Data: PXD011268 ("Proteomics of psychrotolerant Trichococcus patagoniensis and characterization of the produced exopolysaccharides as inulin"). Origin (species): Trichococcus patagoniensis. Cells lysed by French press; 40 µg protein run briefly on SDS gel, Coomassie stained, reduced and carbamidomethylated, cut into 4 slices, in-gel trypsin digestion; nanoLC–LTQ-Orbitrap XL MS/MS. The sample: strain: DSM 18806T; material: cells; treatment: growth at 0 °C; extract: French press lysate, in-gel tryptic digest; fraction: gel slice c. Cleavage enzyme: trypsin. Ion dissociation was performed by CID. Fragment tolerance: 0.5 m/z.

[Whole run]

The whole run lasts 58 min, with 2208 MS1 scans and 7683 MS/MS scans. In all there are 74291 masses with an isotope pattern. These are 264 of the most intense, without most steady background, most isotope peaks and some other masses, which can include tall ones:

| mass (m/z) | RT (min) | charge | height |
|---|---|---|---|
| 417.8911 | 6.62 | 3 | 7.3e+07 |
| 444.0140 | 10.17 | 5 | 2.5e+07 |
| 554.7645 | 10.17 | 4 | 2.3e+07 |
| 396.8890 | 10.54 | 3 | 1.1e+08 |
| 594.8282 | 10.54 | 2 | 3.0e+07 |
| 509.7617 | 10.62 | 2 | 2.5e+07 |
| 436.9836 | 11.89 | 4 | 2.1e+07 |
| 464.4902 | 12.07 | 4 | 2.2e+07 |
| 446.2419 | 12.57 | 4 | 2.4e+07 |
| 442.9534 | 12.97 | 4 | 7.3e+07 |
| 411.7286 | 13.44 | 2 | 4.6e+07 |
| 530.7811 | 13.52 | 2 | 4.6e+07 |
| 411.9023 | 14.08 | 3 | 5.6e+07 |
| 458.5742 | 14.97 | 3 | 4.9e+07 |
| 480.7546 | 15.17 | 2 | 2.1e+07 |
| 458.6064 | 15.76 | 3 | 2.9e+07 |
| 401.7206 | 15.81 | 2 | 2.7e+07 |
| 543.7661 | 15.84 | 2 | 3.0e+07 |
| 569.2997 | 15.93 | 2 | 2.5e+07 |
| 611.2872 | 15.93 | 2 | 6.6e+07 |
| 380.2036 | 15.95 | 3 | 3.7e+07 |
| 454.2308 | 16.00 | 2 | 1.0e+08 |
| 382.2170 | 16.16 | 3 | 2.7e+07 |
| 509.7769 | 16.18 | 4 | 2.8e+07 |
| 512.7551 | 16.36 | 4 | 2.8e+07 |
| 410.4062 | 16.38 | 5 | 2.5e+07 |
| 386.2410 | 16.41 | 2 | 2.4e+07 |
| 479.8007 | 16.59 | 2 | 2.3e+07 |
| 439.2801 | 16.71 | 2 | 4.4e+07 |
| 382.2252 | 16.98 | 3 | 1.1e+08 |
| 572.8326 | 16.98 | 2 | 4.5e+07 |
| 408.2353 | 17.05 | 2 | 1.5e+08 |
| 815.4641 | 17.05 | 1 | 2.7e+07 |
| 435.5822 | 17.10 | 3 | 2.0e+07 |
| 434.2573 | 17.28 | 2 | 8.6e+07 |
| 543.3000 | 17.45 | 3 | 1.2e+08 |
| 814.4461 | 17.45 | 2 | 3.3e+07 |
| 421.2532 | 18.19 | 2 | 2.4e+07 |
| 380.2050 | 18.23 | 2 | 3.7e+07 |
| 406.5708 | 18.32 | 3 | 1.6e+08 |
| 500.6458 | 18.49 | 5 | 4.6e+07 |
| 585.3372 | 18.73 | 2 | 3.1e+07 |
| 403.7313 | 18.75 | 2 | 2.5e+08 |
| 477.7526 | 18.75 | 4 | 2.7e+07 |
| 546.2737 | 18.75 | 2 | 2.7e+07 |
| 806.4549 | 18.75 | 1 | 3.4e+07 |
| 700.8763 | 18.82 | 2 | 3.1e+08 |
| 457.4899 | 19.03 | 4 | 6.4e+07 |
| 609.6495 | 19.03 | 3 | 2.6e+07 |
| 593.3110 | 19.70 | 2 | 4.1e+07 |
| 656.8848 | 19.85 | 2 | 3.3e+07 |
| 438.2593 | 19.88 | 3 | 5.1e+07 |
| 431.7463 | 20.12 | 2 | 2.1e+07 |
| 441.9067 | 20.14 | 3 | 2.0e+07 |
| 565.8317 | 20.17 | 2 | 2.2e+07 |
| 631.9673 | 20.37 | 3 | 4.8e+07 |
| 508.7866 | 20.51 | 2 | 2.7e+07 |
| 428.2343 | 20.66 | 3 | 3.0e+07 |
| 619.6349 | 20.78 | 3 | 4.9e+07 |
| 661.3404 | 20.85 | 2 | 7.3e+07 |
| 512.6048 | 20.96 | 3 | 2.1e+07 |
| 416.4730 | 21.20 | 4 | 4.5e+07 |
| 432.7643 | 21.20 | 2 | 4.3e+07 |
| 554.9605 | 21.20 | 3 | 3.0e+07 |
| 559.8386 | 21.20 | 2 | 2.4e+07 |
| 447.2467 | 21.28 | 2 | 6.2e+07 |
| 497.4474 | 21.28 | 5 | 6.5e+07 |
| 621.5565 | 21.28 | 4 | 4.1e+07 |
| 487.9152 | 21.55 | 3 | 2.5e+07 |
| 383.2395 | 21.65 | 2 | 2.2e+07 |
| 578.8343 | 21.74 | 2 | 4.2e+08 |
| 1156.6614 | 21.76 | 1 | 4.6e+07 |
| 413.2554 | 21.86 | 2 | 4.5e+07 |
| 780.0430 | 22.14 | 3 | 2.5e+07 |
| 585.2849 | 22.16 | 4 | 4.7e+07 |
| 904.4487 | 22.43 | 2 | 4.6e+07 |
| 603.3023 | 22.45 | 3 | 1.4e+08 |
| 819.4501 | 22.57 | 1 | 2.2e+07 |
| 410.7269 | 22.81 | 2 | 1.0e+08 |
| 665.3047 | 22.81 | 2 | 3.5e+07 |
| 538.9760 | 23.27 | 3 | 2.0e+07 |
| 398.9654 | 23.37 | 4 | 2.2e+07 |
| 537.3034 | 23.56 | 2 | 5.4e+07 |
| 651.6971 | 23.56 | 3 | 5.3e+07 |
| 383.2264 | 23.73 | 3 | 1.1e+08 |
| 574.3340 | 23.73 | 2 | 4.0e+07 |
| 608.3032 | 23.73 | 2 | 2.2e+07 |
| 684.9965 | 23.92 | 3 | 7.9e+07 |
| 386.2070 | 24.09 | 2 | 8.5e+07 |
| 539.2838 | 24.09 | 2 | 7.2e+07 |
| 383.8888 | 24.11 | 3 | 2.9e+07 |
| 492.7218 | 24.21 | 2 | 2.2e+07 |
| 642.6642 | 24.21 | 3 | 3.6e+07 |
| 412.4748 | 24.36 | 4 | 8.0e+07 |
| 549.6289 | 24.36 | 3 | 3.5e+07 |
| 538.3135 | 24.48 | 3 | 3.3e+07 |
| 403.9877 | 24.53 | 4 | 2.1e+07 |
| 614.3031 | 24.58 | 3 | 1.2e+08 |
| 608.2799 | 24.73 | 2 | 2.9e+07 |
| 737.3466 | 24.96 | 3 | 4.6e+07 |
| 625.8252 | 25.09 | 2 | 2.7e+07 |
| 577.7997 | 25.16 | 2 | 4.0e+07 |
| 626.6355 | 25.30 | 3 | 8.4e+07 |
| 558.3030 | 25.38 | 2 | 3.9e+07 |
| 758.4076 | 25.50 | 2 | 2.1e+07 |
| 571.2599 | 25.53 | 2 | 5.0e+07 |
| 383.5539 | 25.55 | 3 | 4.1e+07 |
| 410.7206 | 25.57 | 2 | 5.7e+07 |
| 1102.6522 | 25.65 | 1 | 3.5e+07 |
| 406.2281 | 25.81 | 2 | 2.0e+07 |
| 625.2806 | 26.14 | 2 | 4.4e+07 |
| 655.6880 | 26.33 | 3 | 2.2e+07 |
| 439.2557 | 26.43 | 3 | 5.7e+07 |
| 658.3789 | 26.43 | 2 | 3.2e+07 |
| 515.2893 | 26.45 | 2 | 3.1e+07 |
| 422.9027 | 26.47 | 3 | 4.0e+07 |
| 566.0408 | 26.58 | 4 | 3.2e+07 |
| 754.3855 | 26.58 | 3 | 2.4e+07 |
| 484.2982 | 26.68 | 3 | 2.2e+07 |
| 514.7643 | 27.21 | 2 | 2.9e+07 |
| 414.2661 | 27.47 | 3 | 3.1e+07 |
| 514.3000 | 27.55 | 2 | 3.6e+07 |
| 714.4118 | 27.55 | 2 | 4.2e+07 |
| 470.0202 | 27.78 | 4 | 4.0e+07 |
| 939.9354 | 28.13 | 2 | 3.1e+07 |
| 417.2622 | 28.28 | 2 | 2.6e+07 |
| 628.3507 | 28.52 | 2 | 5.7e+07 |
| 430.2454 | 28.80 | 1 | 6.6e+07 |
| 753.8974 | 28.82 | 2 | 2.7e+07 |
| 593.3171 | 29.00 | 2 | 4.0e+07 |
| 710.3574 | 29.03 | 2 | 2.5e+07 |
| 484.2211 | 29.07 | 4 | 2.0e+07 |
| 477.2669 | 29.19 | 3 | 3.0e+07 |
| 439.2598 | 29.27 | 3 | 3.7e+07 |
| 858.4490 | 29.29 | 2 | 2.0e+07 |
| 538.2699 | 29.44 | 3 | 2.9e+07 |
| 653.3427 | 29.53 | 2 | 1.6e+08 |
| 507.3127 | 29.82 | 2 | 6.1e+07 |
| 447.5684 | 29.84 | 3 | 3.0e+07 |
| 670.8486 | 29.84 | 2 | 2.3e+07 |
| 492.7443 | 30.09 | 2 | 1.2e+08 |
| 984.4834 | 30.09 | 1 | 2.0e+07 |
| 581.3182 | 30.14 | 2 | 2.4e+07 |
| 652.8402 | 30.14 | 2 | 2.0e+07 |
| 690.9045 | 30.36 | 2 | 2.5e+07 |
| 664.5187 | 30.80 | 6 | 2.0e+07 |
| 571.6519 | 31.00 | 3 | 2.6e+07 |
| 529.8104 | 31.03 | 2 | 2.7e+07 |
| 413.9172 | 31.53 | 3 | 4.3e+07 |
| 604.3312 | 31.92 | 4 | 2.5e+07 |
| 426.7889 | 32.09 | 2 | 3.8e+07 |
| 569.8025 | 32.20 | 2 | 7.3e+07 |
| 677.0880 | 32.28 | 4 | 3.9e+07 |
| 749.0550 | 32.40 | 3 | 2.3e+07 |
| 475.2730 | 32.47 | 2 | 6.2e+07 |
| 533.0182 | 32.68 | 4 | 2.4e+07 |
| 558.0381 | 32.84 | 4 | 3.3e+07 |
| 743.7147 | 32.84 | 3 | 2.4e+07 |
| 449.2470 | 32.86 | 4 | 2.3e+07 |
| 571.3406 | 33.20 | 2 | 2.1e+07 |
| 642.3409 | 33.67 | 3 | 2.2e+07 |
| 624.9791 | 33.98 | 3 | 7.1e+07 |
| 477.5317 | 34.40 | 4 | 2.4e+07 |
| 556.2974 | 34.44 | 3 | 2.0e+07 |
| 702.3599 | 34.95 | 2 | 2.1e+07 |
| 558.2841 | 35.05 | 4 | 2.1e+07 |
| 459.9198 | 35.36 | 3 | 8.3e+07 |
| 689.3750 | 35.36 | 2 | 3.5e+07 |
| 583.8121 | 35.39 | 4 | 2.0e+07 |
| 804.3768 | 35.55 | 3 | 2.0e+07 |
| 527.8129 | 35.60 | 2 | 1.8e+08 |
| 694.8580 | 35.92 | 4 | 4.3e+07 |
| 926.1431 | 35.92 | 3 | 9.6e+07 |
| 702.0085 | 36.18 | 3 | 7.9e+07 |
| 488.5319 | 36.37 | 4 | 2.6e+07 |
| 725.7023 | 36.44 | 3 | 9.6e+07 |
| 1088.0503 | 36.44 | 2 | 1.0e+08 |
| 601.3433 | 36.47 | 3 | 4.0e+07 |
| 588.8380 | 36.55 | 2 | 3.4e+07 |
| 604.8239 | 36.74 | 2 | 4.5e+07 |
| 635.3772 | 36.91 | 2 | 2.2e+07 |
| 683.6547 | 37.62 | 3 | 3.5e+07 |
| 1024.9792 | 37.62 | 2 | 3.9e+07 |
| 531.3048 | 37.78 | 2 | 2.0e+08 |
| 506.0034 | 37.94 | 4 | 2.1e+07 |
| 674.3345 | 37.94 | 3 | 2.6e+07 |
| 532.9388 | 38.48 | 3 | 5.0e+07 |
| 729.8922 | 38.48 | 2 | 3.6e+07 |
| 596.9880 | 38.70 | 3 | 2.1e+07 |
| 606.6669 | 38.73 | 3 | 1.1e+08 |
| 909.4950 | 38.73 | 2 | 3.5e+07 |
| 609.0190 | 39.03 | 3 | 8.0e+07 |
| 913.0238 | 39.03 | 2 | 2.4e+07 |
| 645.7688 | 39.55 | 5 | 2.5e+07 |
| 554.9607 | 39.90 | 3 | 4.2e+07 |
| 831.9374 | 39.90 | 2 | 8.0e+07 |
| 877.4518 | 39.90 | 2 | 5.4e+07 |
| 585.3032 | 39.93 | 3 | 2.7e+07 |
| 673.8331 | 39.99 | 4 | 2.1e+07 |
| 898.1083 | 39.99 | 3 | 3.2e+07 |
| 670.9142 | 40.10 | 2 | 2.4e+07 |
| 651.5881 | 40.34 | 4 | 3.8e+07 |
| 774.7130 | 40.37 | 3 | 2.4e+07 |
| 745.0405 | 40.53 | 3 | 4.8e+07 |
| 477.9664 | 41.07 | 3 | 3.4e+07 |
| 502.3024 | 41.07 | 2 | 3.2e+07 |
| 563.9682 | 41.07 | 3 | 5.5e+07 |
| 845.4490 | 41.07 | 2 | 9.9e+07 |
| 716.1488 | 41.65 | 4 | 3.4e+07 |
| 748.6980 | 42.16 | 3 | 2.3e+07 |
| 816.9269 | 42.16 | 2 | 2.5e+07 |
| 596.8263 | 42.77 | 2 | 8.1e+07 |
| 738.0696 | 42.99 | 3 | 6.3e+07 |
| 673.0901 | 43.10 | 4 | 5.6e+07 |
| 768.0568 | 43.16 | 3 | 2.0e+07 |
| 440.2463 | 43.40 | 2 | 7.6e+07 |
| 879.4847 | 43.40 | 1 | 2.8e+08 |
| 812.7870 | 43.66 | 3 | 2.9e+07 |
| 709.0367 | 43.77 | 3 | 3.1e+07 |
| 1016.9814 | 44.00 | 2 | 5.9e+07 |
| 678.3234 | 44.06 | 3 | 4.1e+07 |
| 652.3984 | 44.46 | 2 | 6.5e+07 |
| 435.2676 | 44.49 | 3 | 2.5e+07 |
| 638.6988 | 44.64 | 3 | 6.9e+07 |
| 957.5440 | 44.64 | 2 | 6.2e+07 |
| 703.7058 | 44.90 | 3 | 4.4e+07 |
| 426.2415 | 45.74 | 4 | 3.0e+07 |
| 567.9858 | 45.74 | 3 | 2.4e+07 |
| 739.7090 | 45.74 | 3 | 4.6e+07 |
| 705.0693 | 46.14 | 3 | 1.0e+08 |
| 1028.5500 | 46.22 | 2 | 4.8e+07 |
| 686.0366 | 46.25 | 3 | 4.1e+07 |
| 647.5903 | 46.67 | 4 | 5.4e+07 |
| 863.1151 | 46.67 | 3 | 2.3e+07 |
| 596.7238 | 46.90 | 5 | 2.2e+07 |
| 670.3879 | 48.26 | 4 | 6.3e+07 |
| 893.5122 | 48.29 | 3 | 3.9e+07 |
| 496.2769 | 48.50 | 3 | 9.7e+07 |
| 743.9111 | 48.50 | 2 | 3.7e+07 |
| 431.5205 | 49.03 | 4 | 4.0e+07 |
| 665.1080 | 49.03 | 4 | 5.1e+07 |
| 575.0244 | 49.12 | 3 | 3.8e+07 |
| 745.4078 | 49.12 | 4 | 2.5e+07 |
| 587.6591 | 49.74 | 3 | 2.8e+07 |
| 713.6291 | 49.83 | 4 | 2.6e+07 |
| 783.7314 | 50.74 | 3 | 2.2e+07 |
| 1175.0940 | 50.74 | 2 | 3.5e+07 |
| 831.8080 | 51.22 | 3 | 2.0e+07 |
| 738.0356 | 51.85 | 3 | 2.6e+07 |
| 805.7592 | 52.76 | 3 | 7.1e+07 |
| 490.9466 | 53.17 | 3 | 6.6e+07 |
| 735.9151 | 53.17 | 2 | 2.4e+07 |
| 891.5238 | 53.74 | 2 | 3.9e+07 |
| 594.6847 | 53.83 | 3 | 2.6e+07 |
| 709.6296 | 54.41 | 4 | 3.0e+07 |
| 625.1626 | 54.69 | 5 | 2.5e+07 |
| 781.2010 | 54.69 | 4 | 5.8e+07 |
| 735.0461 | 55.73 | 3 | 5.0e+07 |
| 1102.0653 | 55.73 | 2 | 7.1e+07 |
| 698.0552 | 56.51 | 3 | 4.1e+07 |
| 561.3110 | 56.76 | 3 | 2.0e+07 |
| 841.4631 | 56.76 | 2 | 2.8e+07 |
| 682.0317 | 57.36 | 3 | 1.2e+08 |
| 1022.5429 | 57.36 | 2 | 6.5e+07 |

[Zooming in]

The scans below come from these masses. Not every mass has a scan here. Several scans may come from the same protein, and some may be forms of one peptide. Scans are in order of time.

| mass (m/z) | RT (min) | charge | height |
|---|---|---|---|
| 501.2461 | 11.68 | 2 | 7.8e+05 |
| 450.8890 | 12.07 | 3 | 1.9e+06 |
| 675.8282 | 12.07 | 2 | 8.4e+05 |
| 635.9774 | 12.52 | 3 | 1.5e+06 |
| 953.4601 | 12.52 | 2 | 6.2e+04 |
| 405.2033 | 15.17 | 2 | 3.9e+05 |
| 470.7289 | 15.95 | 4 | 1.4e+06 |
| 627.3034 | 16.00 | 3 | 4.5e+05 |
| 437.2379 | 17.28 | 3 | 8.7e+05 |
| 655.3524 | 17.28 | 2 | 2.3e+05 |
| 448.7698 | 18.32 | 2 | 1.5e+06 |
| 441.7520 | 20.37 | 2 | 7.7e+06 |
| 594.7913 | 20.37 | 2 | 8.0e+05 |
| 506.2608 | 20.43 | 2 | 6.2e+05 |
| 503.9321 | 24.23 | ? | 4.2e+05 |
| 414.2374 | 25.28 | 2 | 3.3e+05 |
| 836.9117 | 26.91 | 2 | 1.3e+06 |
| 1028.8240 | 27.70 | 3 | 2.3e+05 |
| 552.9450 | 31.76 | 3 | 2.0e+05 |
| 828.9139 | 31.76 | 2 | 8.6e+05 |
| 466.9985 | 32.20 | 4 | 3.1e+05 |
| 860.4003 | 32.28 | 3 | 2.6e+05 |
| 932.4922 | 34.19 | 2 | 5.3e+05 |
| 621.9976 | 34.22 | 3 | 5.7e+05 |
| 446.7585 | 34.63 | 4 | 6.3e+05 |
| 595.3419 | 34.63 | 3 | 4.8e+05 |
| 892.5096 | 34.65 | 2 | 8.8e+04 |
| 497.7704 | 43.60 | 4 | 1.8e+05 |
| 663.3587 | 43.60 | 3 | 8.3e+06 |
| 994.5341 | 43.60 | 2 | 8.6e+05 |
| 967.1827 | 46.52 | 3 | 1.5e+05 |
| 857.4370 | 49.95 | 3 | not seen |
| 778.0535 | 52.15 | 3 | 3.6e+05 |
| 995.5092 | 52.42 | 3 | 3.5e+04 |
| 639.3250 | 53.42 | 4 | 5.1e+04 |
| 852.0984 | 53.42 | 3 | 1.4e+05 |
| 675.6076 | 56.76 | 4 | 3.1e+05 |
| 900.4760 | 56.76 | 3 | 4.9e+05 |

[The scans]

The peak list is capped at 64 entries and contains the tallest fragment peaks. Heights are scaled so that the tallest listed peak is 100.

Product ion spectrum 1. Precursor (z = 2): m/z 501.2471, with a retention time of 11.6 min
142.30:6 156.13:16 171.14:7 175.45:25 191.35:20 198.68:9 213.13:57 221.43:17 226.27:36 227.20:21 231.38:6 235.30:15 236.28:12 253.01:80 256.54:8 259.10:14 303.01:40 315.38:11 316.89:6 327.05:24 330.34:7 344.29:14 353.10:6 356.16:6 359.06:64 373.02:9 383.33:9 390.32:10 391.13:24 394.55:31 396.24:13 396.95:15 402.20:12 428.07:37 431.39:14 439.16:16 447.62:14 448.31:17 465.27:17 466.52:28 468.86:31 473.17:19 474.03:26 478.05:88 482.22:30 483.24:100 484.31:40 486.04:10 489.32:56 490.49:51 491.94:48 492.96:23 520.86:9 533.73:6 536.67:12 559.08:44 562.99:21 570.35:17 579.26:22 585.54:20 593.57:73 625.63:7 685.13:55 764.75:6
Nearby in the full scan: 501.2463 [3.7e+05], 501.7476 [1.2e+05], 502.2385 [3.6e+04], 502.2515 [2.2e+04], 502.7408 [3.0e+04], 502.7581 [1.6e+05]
Peaks accounted for: no assignments
First choice: not identified

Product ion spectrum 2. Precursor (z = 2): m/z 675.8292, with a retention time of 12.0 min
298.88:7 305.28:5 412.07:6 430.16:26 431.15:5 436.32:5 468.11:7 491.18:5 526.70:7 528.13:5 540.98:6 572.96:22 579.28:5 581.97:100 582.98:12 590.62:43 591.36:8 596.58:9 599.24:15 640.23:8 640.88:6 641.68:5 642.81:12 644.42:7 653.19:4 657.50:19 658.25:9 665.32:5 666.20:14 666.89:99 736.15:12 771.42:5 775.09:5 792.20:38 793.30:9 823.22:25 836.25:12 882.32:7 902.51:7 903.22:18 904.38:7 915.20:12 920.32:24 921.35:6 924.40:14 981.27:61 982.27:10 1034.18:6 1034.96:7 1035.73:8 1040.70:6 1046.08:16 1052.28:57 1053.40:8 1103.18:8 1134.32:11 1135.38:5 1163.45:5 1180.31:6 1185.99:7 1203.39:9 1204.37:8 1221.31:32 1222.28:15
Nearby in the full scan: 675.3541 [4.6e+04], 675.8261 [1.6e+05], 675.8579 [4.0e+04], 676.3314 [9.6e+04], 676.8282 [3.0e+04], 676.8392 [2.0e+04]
Peaks accounted for:
- 599.24: y5
- 736.15: y6 +H
- 823.22: y7 +S
- 412.07: y7²⁺
- 924.40: y8 +T
- 981.27: y9 +G
- 491.18: y9²⁺
- 1052.28: y10 +A
- 526.70: y10²⁺
- 1180.31: y11 +Q
- 590.62: y11²⁺
- 640.23: y12²⁺ +V
- 298.88: b3 +AVQ
- 528.13: b6 +AGT
- 915.20: b9 +SHY
- 1046.08: b10 +M
- 1103.18: b11 +G
- 1034.18: y10-H2O
- 1163.45: y11-NH3
- 666.89: parent-H2O²⁺
- 982.27: y9 isotope
- 1053.40: y10 isotope
First choice: AVQAGTSHYMGTK [confident, 99%]

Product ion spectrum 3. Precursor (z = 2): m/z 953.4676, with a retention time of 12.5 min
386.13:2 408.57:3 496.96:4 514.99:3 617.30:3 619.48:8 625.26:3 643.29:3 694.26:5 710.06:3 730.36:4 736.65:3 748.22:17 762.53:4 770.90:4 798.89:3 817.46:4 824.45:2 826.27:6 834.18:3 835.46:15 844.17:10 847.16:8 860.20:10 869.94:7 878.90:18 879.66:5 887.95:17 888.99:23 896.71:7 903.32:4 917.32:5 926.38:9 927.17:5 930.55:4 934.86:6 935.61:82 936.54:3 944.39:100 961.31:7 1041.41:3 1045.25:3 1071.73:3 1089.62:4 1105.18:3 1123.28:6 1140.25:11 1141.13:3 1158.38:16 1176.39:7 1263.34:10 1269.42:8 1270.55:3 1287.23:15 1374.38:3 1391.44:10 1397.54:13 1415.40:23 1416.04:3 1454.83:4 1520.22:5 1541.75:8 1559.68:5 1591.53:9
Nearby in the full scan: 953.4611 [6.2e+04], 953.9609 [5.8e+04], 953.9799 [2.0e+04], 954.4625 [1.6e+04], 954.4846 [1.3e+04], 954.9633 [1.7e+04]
Peaks accounted for:
- 748.22: y7
- 847.16: y8 +V
- 961.31: y9 +N
- 1176.39: y11 +SQ
- 1263.34: y12 +S
- 1391.44: y13 +Q
- 1591.53: y15 +AE
- 860.20: y16²⁺ +K
- 888.99: y17²⁺ +G
- 386.13: b4
- 514.99: b5 +E
- 643.29: b6 +Q
- 1158.38: b11
- 1287.23: b12 +E
- 1415.40: b13 +K
- 1559.68: b15 +GS
- 844.17: b16²⁺ +Q
- 887.95: b17²⁺ +S
- 1374.38: y13-NH3
- 496.96: b5-H2O
- 625.26: b6-H2O
- 1140.25: b11-H2O
- 1269.42: b12-H2O
- 1397.54: b13-H2O
- 878.90: b17-H2O²⁺
- 917.32: a9
- 944.39: parent-H2O²⁺
- 1141.13: b11-H2O isotope
- 1270.55: b12-H2O isotope
First choice: EGKAEQSSQNVEKGSQSI [confident, 99%]

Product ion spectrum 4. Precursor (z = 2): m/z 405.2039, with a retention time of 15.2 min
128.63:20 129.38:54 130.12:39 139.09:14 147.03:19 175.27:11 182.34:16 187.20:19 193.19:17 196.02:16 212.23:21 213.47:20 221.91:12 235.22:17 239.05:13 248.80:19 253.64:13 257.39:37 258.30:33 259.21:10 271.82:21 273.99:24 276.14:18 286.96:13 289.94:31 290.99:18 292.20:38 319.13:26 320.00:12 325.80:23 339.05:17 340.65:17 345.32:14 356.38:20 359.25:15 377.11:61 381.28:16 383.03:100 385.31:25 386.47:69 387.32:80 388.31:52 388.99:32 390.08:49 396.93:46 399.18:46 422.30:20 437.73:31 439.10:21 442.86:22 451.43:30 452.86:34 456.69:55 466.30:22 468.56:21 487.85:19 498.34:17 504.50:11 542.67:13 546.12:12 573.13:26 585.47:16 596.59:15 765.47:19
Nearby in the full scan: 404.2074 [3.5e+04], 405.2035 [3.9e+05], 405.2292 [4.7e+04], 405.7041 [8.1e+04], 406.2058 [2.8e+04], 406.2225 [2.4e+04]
Peaks accounted for: no assignments
First choice: no peptide assigned

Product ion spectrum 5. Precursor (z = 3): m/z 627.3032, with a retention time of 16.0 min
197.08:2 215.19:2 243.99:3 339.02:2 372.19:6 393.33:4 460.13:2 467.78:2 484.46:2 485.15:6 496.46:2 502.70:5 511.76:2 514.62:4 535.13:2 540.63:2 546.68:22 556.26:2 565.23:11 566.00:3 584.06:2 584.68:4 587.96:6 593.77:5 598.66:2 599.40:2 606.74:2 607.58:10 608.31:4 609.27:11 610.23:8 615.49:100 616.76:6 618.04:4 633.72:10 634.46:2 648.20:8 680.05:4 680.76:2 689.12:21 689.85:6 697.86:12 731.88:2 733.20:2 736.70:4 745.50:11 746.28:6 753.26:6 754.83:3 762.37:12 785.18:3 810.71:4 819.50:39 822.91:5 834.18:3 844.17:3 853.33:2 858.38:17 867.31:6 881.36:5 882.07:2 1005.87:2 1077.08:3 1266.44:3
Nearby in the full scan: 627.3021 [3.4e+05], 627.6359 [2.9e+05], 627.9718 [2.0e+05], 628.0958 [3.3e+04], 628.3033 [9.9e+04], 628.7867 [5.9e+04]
Peaks accounted for:
- 372.19: y4
- 485.15: y5 +L
- 648.20: y6 +Y
- 785.18: y7 +H
- 393.33: y7²⁺
- 514.62: y9²⁺ +NE
- 565.23: y10²⁺ +T
- 1266.44: y11 +H
- 633.72: y11²⁺
- 697.86: y12²⁺ +Q
- 762.37: y13²⁺ +E
- 819.50: y14²⁺ +N
- 546.68: y14³⁺
- 616.76: b10²⁺
- 754.83: b12²⁺ +YL
- 339.02: b3-H2O
- 733.20: b6-H2O
- 834.18: b7-H2O
- 607.58: b10-H2O²⁺
- 858.38: b15-H2O²⁺
First choice: EINEQHTNEHYLPGAK [confident, 99%]

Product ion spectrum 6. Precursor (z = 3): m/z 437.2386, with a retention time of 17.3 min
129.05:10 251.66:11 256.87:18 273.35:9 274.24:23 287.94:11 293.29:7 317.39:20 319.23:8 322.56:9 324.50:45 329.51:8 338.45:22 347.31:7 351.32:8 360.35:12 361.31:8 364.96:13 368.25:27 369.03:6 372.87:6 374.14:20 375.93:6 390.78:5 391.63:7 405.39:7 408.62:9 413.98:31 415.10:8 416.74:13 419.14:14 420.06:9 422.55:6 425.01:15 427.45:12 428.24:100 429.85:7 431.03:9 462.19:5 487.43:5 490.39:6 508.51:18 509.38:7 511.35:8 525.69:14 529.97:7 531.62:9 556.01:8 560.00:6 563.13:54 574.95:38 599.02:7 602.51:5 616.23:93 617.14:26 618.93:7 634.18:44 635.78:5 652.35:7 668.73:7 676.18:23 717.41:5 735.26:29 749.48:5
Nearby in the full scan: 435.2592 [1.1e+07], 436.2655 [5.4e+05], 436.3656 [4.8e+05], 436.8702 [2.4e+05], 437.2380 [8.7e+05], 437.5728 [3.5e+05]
Peaks accounted for:
- 319.23: y3 +ATK
- 563.13: y5 +ED
- 634.18: y6 +A
- 735.26: y7 +T
- 368.25: y7²⁺
- 462.19: b4
- 676.18: b6 +IT
- 338.45: b6²⁺
- 374.14: b7²⁺ +A
- 531.62: b10²⁺ +EDA
- 525.69: y10-H2O²⁺
First choice: LKGYITAEDATK [confident, 98%]

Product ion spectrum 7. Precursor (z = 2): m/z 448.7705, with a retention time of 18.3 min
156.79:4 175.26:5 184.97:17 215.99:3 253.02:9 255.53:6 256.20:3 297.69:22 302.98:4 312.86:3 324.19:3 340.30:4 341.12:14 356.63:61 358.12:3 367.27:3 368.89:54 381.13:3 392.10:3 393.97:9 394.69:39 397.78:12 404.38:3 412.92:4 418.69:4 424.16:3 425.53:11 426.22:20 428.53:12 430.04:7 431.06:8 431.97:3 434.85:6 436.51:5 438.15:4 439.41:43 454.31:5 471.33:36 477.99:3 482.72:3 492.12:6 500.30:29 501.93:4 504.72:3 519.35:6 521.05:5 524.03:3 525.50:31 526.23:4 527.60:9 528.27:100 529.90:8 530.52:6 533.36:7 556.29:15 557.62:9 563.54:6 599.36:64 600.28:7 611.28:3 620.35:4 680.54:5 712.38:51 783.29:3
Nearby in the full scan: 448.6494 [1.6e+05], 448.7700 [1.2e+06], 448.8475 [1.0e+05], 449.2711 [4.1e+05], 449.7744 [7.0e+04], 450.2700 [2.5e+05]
Peaks accounted for:
- 175.26: y1 +R
- 471.33: y4 +PAQ
- 528.27: y5 +G
- 599.36: y6 +A
- 712.38: y7 +L
- 356.63: y7²⁺
- 184.97: b2 +LA
- 426.22: b5 +LAG
- 454.31: y4-NH3
- 439.41: parent-H2O²⁺
- 600.28: y6 isotope
First choice: LALAGPAQR [confident, 99%]

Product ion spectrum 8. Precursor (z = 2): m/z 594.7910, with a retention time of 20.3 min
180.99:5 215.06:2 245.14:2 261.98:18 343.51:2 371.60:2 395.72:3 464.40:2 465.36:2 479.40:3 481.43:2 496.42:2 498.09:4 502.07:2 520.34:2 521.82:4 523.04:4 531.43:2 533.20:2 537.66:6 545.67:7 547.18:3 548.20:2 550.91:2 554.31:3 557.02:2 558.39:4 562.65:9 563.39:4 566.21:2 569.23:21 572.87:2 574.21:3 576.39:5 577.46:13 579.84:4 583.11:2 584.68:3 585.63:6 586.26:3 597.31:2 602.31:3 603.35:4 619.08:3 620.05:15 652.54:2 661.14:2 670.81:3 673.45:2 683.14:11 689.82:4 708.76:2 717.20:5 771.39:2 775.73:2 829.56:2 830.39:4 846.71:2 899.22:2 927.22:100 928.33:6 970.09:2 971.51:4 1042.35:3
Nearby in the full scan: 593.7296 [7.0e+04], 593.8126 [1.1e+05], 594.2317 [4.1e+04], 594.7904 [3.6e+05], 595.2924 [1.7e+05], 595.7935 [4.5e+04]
Peaks accounted for:
- 569.23: y5
- 683.14: y6 +N
- 830.39: y7 +F
- 927.22: y8 +P
- 537.66: y9²⁺ +M[Oxidation]
- 261.98: b2 +NM[Oxidation]
- 620.05: b5 +PFN
- 717.20: b6 +P
- 1042.35: b9 +PVE
- 928.33: y8 isotope
First choice: NM[Oxidation]PFNPPVEK [confident, 99%]

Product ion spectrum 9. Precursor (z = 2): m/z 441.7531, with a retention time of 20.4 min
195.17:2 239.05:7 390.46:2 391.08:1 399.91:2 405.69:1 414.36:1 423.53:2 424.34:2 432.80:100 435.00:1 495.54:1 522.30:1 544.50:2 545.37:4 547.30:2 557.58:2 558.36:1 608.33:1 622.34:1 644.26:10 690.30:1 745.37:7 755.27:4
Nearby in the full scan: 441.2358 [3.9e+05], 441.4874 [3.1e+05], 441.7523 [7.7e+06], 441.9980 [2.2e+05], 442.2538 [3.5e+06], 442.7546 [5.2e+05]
Peaks accounted for:
- 545.37: y4
- 644.26: y5 +V
- 745.37: y6 +T
- 239.05: b2 +HT
- 432.80: parent-H2O²⁺
First choice: HTVWLAR [fairly confident, 90%]

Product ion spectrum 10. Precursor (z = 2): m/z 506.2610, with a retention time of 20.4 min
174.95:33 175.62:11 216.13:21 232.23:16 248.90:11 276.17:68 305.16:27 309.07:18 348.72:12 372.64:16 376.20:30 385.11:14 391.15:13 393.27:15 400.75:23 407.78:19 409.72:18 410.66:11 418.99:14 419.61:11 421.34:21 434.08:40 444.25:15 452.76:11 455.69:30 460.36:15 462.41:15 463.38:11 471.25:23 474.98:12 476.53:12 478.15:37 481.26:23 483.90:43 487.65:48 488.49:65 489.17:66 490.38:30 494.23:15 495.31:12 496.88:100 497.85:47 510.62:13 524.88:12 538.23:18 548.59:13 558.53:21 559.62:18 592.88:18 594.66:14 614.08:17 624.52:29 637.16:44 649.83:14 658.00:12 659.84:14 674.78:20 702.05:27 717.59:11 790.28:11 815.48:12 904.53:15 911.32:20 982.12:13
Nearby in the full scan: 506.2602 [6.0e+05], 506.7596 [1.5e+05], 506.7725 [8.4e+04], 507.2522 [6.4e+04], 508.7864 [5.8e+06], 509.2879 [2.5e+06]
Peaks accounted for: no assignments
First choice: unknown

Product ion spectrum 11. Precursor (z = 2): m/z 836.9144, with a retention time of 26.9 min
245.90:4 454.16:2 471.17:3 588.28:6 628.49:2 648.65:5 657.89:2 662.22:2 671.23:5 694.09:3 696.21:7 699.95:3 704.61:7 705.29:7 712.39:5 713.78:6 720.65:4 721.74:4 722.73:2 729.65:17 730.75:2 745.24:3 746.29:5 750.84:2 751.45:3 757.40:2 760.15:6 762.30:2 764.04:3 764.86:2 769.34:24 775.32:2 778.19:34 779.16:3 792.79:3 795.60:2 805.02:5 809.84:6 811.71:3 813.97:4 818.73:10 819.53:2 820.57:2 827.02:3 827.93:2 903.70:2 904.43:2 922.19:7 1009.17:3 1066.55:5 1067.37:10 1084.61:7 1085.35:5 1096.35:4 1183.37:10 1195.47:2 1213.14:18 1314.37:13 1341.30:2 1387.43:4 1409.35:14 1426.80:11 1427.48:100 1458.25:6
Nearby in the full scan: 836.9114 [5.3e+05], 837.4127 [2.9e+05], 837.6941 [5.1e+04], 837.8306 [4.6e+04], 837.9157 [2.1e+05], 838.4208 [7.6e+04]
Peaks accounted for:
- 245.90: y2 +QV
- 588.28: y5 +KTI
- 1096.35: y9
- 1183.37: y10 +S
- 1387.43: y12 +GM[Oxidation]
- 729.65: y13²⁺ +A
- 922.19: b9
- 1085.35: b10 +Y
- 1314.37: b12 +KT
- 1427.48: b13 +I
- 778.19: b14²⁺ +Q
- 1067.37: b10-H2O
- 1195.47: b11-H2O
- 1409.35: b13-H2O
- 769.34: b14-H2O²⁺
First choice: TIAGM[Oxidation]SSEEYKTIQV [confident, 99%]

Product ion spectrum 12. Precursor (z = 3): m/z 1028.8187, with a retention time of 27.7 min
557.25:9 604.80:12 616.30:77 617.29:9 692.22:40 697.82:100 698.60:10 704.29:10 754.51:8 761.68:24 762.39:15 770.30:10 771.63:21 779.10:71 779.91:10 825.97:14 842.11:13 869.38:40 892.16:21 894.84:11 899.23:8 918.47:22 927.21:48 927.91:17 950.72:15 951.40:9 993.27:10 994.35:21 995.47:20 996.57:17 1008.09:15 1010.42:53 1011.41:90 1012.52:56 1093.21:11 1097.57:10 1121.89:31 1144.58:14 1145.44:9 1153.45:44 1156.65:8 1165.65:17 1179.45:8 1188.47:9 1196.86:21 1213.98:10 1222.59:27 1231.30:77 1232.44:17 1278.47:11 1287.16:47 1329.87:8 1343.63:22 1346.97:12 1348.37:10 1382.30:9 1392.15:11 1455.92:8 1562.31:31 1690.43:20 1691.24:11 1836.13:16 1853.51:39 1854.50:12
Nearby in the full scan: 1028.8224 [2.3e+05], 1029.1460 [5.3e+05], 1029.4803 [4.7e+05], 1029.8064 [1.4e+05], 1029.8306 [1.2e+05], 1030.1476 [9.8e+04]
Peaks accounted for:
- 692.22: y6
- 779.10: y7 +S
- 892.16: y8 +L
- 1231.30: y11 +PNQ
- 616.30: y11²⁺
- 697.82: y12²⁺ +Y
- 761.68: y13²⁺ +Q
- 825.97: y14²⁺ +Q
- 869.38: y15²⁺ +S
- 950.72: y16²⁺ +Y
- 1008.09: y17²⁺ +D
- 1093.21: y19²⁺ +LG
- 1121.89: y20²⁺ +G
- 1165.65: y21²⁺ +S
- 1222.59: y22²⁺ +N
- 1287.16: y23²⁺ +E
- 1343.63: y24²⁺ +L
- 842.11: b8
- 899.23: b9 +G
- 1562.31: b15
- 1690.43: b16 +Q
- 1853.51: b17 +Y
- 927.21: b17²⁺
- 1153.45: b21²⁺
- 1196.86: b22²⁺ +S
- 1455.92: b27²⁺
- 994.35: b10-H2O
- 1144.58: b21-H2O²⁺
- 779.91: y7 isotope
- 1232.44: y11 isotope
- 1691.24: b16 isotope
- 1854.50: b17 isotope
First choice: AQQALENSGLGDYSQQYPNQLSGGM[Oxidation]QQR [confident, 99%]

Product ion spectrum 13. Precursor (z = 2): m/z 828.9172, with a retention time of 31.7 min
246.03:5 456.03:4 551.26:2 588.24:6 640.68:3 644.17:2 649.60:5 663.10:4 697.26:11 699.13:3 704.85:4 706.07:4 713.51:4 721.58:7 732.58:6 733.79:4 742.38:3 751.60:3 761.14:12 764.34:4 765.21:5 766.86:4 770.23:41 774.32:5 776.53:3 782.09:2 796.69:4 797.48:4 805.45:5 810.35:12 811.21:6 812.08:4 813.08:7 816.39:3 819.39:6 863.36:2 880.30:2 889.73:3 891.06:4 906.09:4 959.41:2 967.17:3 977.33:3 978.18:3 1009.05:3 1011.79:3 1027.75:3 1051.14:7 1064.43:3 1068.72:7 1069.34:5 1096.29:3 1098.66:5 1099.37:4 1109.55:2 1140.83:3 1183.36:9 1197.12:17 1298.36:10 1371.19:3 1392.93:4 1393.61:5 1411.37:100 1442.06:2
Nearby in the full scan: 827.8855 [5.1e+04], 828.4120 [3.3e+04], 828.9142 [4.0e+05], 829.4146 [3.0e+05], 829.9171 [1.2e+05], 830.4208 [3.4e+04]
Relative to scan 11, the neutral mass is about 15.99 Da lighter. The peaks in common include that scan's y2, y5, y9 and y10. Shifted by that mass, divided by the ion's charge: scan 11's b9 to 906.09, b10 to 1069.34, b12 to 1298.36, b13 to 1411.37, b14²⁺ to 770.23.
Peaks accounted for:
- 246.03: y2 +QV
- 588.24: y5 +KTI
- 880.30: y7 +EY
- 1096.29: y9 +SE
- 1183.36: y10 +S
- 906.09: b9
- 1069.34: b10 +Y
- 1197.12: b11 +K
- 1298.36: b12 +T
- 1411.37: b13 +I
- 770.23: b14²⁺ +Q
- 456.03: b5-H2O
- 1051.14: b10-H2O
- 1393.61: b13-H2O
- 697.26: b13-H2O²⁺
- 761.14: b14-H2O²⁺
First choice: TIAGMSSEEYKTIQV [confident, 99%]

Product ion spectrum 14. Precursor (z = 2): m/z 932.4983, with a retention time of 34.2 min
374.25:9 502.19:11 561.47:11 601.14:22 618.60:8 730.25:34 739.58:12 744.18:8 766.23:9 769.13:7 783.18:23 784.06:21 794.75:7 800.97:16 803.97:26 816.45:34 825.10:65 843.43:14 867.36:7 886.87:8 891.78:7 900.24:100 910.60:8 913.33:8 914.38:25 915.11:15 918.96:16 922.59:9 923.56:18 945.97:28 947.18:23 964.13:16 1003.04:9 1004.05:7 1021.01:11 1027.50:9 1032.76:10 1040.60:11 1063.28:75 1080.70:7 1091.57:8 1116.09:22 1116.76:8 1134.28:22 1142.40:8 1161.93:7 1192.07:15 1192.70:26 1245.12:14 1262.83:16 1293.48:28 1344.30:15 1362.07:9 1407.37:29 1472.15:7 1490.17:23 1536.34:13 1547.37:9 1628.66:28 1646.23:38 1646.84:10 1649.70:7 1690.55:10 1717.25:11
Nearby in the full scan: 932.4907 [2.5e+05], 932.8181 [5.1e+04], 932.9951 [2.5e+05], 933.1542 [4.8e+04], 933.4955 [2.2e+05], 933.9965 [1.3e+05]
Peaks accounted for:
- 502.19: y5
- 601.14: y6 +V
- 730.25: y7 +E
- 843.43: y8 +L
- 900.24: y9 +G
- 1063.28: y10 +Y
- 1293.48: y12 +TE
- 1407.37: y13 +N
- 1536.34: y14 +E
- 769.13: y14²⁺
- 1649.70: y15 +L
- 825.10: y15²⁺
- 800.97: b7
- 964.13: b8 +Y
- 1134.28: b10 +GL
- 1547.37: b14
- 816.45: y15-H2O²⁺
- 783.18: b7-H2O
- 1344.30: b12-H2O
- 1628.66: b15-H2O
- 923.56: parent-H2O²⁺
First choice: TILENTEYGLEVQGVAK [confident, 99%]

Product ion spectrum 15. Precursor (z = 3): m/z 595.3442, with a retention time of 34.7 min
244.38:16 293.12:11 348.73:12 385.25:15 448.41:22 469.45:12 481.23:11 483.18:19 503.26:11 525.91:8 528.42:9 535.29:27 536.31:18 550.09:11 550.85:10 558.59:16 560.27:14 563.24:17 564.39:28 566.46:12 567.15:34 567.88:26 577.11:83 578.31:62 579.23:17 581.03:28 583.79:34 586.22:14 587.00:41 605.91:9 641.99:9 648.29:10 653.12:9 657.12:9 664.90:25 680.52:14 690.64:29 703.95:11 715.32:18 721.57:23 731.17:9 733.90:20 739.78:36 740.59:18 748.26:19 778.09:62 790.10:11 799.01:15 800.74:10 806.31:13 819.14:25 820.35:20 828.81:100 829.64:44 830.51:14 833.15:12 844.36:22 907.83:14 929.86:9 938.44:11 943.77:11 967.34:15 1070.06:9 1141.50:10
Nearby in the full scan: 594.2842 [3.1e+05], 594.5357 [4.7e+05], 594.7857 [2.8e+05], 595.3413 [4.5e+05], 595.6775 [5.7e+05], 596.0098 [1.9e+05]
Peaks accounted for:
- 715.32: y6
- 967.34: y8 +HD
- 664.90: y11²⁺ +FIT
- 721.57: y12²⁺ +I
- 778.09: y13²⁺ +I
- 828.81: y14²⁺ +T
First choice: KTIIFITHDLNEALR [confident, 98%]

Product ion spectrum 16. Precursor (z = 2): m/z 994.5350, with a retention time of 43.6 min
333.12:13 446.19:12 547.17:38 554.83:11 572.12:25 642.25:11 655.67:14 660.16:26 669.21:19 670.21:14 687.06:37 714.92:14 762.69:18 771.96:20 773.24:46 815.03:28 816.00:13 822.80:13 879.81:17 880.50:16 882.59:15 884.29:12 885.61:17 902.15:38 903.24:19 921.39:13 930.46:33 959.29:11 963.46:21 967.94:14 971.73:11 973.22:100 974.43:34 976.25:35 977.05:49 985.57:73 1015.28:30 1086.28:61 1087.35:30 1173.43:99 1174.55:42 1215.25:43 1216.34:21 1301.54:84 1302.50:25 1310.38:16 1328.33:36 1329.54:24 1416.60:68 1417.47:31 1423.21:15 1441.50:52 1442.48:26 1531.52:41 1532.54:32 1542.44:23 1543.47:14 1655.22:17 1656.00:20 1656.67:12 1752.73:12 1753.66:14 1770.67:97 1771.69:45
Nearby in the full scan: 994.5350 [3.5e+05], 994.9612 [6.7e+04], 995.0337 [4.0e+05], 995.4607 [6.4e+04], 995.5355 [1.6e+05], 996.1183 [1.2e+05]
Peaks accounted for:
- 333.12: y3 +DAK
- 446.19: y4 +L
- 547.17: y5 +T
- 660.16: y6 +L
- 773.24: y7 +L
- 973.22: y9 +AE
- 1173.43: y11 +SI
- 1301.54: y12 +K
- 1416.60: y13 +D
- 1531.52: y14 +D
- 822.80: y15²⁺ +L
- 879.81: y16²⁺ +N
- 930.46: y17²⁺ +T
- 959.29: y18²⁺ +G
- 572.12: b6
- 687.06: b7 +D
- 815.03: b8 +K
- 902.15: b9 +S
- 1015.28: b10 +I
- 1215.25: b12 +AE
- 1328.33: b13 +L
- 1441.50: b14 +L
- 1542.44: b15 +T
- 1770.67: b17 +LD
- 884.29: y8-H2O
- 1310.38: b13-H2O
- 1752.73: b17-H2O
- 642.25: y12-H2O²⁺ or y6-H2O
- 921.39: b18²⁺ or y17-H2O²⁺
- 1086.28: b11 or y10
- 985.57: parent-H2O²⁺
- 816.00: b8 isotope
- 903.24: b9 isotope
- 1174.55: y11 isotope
- 1216.34: b12 isotope
- 1302.50: y12 isotope
- 1417.47: y13 isotope
- 1442.48: b14 isotope
- 1532.54: y14 isotope
- 1543.47: b15 isotope
- 1771.69: b17 isotope
First choice: AGTNLDDKSIAELLTLDAK [confident, 99%]

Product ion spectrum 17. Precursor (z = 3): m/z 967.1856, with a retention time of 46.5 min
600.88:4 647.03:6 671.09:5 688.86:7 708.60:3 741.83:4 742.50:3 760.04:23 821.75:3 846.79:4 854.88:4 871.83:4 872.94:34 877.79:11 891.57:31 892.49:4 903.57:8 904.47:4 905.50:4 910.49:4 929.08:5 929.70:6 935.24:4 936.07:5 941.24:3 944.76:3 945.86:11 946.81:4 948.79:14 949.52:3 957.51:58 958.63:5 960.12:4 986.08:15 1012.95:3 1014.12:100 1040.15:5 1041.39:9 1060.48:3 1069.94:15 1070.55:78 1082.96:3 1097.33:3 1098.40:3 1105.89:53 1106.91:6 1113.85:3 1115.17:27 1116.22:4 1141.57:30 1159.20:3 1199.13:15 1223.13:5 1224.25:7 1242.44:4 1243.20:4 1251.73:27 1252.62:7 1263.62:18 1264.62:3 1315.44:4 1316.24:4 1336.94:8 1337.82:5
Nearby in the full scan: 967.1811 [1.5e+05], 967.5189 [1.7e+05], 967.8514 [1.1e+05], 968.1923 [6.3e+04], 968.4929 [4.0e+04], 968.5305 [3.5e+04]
Peaks accounted for:
- 957.51: y16²⁺
- 1070.55: y18²⁺ +II
- 1105.89: y19²⁺ +A
- 1141.57: y20²⁺ +A
- 1199.13: y21²⁺ +D
- 1336.94: y23²⁺ +M[Oxidation]E
- 891.57: y23³⁺
- 688.86: b6
- 760.04: b7 +A
- 872.94: b8 +I
- 986.08: b9 +I
- 948.79: y16-NH3²⁺ or y16-H2O²⁺
- 1014.12: y17²⁺ or b18-H2O²⁺
- 1263.62: y22²⁺ or b22²⁺
First choice: LIM[Oxidation]EDAAIIPLYQEAETQLRNPNLK [fairly confident, 90%]

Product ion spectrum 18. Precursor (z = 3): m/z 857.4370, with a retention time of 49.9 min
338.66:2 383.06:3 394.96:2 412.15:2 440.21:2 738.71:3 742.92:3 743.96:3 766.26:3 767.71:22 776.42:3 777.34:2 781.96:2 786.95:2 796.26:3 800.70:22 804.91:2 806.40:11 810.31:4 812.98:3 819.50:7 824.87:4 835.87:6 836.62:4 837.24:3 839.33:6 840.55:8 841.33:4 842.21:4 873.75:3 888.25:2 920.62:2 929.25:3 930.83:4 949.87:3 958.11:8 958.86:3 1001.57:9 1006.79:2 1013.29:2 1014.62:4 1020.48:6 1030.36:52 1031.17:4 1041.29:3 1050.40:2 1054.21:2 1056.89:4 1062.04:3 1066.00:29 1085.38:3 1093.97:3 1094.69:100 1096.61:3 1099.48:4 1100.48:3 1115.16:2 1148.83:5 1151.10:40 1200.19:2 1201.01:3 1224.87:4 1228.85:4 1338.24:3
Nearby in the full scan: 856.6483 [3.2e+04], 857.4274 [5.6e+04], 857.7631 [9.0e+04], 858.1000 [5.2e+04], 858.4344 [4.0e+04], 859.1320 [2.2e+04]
Peaks accounted for:
- 958.11: y17²⁺
- 1001.57: y18²⁺ +S
- 1030.36: y19²⁺ +G
- 1066.00: y20²⁺ +A
- 1094.69: y21²⁺ +G
- 1151.10: y22²⁺ +L
- 767.71: y22³⁺
- 800.70: y23³⁺ +V
- 440.21: b5
- 806.40: b17-H2O²⁺
First choice: VAVLGAGSWGTALSM[Oxidation]VLDENGHDVR [fairly confident, 90%]

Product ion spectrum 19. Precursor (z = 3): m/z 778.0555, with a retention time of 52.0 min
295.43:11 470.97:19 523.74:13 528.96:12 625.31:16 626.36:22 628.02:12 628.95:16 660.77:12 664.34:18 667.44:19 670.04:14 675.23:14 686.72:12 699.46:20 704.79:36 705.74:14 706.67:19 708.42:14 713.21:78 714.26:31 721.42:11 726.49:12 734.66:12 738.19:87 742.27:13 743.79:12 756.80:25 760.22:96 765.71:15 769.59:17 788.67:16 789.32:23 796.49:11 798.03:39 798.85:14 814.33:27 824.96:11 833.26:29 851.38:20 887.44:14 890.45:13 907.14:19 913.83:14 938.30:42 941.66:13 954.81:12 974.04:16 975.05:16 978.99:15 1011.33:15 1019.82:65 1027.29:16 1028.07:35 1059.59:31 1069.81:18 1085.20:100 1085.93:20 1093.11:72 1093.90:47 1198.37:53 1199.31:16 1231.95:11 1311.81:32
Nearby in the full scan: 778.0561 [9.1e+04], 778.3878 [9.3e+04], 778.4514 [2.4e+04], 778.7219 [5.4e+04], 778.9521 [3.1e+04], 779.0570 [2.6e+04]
Peaks accounted for:
- 667.44: y5
- 738.19: y6 +A
- 851.38: y7 +L
- 628.02: y11²⁺
- 1093.11: y19²⁺
- 798.03: b14²⁺
- 907.14: b16²⁺ +AM[Oxidation]
- 664.34: a5
- 833.26: b15²⁺ or y7-H2O
- 1019.82: y18²⁺ or b18²⁺
First choice: FFLHFGDLTDSSNLAM[Oxidation]LIM[Oxidation]K [confident, 99%]

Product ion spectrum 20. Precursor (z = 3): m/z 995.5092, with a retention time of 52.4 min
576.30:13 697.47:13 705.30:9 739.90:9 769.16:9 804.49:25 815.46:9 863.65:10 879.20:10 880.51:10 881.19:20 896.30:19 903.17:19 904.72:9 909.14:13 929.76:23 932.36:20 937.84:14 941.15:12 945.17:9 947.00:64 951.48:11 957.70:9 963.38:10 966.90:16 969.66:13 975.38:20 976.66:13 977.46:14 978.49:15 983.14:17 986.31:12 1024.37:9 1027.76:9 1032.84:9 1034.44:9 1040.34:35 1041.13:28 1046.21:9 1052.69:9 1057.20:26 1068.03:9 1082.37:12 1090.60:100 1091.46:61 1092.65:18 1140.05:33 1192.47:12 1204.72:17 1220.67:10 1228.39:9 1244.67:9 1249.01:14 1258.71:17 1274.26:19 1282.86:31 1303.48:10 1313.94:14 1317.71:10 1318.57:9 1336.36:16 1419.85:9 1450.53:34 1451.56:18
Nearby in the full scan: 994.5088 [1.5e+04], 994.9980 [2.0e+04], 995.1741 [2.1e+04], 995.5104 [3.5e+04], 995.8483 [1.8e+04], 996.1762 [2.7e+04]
Peaks accounted for:
- 576.30: y6
- 705.30: y7 +E
- 804.49: y8 +V
- 1034.44: y10 +MV
- 1336.36: y13 +NMG
- 1450.53: y14 +N
- 896.30: y17²⁺ +EVL
- 1068.03: y20²⁺ +DLD
- 1313.94: y25²⁺
- 1192.47: b12
- 947.00: b18²⁺
- 975.38: b19²⁺ +G
- 1090.60: b21²⁺ +MV
- 1140.05: b22²⁺ +V
- 1204.72: b23²⁺ +E
- 1282.86: b25²⁺ +GV
- 1303.48: b13-H2O
- 1451.56: y14 isotope
First choice: AGDLIGKGHDLDEVLNNMGMVVEGVATTK selected as M+1 [confident, 99%]

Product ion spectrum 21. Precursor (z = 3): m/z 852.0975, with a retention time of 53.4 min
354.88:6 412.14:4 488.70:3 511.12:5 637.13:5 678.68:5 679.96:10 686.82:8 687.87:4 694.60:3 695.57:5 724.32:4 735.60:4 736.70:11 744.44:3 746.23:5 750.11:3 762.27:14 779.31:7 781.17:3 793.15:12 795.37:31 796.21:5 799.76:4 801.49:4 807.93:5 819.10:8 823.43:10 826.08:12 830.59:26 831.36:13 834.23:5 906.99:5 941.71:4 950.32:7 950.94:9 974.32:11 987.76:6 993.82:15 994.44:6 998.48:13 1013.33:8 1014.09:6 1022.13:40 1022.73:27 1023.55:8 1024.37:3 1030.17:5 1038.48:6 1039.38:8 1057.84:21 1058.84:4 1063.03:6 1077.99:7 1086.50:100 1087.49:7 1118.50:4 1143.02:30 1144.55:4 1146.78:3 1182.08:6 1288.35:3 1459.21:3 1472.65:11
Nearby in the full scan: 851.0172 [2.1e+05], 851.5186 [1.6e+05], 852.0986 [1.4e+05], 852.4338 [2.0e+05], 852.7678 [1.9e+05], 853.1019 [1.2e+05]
Against scan 18, this peptide measures about 16.02 Da lighter. Shifted by that mass, divided by the ion's charge: scan 18's y18²⁺ to 993.82, y19²⁺ to 1022.13, y20²⁺ to 1057.84, y21²⁺ to 1086.50, y22²⁺ to 1143.02.
Peaks accounted for:
- 826.08: y7
- 950.94: y17²⁺
- 993.82: y18²⁺ +S
- 1022.13: y19²⁺ +G
- 1057.84: y20²⁺ +A
- 1086.50: y21²⁺ +G
- 1143.02: y22²⁺ +L
- 795.37: y23³⁺ +V
- 819.10: y24³⁺ +A
- 823.43: b9-H2O
First choice: VAVLGAGSWGTALSMVLDENGHDVR [fairly confident, 90%]

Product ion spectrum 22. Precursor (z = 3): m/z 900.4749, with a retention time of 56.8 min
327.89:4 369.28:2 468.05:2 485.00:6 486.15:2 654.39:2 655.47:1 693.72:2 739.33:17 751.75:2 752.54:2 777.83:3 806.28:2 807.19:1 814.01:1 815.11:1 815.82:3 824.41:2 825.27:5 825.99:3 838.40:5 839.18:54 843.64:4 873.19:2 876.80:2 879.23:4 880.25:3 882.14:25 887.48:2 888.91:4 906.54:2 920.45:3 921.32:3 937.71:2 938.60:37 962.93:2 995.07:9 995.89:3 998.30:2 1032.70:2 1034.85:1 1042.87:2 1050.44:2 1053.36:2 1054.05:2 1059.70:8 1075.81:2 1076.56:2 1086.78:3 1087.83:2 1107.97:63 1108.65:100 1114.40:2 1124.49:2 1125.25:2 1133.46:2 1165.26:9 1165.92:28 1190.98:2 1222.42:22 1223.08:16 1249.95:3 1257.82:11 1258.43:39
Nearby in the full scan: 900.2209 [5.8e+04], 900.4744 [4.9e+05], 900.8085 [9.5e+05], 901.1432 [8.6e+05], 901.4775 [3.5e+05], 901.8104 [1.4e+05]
Peaks accounted for:
- 1258.43: y11
- 825.27: y14²⁺ +M[Oxidation]DE
- 938.60: y16²⁺ +LL
- 995.07: y17²⁺ +I
- 1059.70: y18²⁺ +E
- 1107.97: y19²⁺ +P
- 739.33: y19³⁺
- 1165.92: y20²⁺ +D
- 1222.42: y21²⁺ +N
- 1257.82: y22²⁺ +A
- 839.18: y22³⁺
- 485.00: b5
- 1050.44: b10
- 806.28: b8-H2O
- 882.14: y7 or y15²⁺
- 486.15: b5 isotope
First choice: ALANDPEILLM[Oxidation]DEAFSALDPLIRR [confident, 99%]

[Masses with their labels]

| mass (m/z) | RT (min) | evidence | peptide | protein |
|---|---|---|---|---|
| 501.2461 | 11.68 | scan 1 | unknown | - |
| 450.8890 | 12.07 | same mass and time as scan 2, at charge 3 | AVQAGTSHYMGTK | proS |
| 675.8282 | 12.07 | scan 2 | AVQAGTSHYMGTK | proS |
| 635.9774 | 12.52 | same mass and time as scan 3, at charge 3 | EGKAEQSSQNVEKGSQSI | gpsA |
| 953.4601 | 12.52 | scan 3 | EGKAEQSSQNVEKGSQSI | gpsA |
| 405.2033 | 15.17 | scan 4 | unknown | - |
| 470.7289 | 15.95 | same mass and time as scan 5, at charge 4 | EINEQHTNEHYLPGAK | gpsA |
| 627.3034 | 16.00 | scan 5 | EINEQHTNEHYLPGAK | gpsA |
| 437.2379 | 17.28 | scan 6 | LKGYITAEDATK | Quaternary amine transport ATP-binding protein (A0A2T5IK07) |
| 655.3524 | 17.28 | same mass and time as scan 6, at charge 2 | LKGYITAEDATK | Quaternary amine transport ATP-binding protein (A0A2T5IK07) |
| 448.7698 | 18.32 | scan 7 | LALAGPAQR | NADPH-dependent 2,4-dienoyl-CoA reductase/sulfur reductase-like enzyme (A0A2T5IKY5) |
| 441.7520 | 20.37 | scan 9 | HTVWLAR | proS |
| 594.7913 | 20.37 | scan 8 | NM[Oxidation]PFNPPVEK | proS |
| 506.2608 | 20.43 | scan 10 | unknown | - |
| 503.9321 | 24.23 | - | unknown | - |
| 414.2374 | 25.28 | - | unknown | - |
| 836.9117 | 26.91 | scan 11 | TIAGM[Oxidation]SSEEYKTIQV | gmd |
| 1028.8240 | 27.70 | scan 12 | AQQALENSGLGDYSQQYPNQLSGGM[Oxidation]QQR | Quaternary amine transport ATP-binding protein (A0A2T5IK07) |
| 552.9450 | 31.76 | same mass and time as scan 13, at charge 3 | TIAGMSSEEYKTIQV | gmd |
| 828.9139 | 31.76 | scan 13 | TIAGMSSEEYKTIQV | gmd |
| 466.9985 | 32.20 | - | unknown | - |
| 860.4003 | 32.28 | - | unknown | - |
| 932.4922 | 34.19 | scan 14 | TILENTEYGLEVQGVAK | Quaternary amine transport ATP-binding protein (A0A2T5IK07) |
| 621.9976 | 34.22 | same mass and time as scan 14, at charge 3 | TILENTEYGLEVQGVAK | Quaternary amine transport ATP-binding protein (A0A2T5IK07) |
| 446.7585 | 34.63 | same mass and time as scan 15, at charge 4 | KTIIFITHDLNEALR | Quaternary amine transport ATP-binding protein (A0A2T5IK07) |
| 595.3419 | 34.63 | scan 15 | KTIIFITHDLNEALR | Quaternary amine transport ATP-binding protein (A0A2T5IK07) |
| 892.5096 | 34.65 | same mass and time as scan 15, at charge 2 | KTIIFITHDLNEALR | Quaternary amine transport ATP-binding protein (A0A2T5IK07) |
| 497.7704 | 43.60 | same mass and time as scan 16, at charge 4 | AGTNLDDKSIAELLTLDAK | ppaC |
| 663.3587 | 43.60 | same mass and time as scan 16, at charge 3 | AGTNLDDKSIAELLTLDAK | ppaC |
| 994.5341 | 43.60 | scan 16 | AGTNLDDKSIAELLTLDAK | ppaC |
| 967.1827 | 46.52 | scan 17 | LIM[Oxidation]EDAAIIPLYQEAETQLRNPNLK | Peptide/nickel transport system substrate-binding protein/oligopeptide transport system substrate-binding protein (A0A2T5IKX0) |
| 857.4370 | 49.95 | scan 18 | VAVLGAGSWGTALSM[Oxidation]VLDENGHDVR | gpsA |
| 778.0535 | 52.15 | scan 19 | FFLHFGDLTDSSNLAM[Oxidation]LIM[Oxidation]K | gmd |
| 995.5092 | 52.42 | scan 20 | AGDLIGKGHDLDEVLNNMGMVVEGVATTK selected as M+1 | gpsA |
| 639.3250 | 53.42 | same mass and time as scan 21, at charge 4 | VAVLGAGSWGTALSMVLDENGHDVR | gpsA |
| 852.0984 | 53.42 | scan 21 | VAVLGAGSWGTALSMVLDENGHDVR | gpsA |
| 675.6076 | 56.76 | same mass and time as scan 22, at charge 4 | ALANDPEILLM[Oxidation]DEAFSALDPLIRR | Quaternary amine transport ATP-binding protein (A0A2T5IK07) |
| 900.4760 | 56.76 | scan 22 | ALANDPEILLM[Oxidation]DEAFSALDPLIRR | Quaternary amine transport ATP-binding protein (A0A2T5IK07) |

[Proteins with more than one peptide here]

- Scans 2, 8 and 9: 3 peptides of Proline--tRNA ligase (proS, A0A2T5I971). These scans cover residues 218-230, 450-459 and 471-477 of its 479 residues.
- Scans 3, 5, 18, 20 and 21: 4 peptides of Glycerol-3-phosphate dehydrogenase [NAD(P)+] (gpsA, A0A2T5IME9). These scans cover residues 5-29, 40-55, 263-291 and 331-348 of its 348 residues.
- Scans 6, 12, 14, 15 and 22: 5 peptides of Quaternary amine transport ATP-binding protein (C8U37_11058, A0A2T5IK07). These scans cover residues 121-137, 144-171, 177-200, 215-229 and 316-327 of its 398 residues.
- Scans 11, 13 and 19: 2 peptides of GDP-mannose 4,6-dehydratase (gmd, A0A2T5IQ36). These scans cover residues 57-76 and 341-355 of its 355 residues.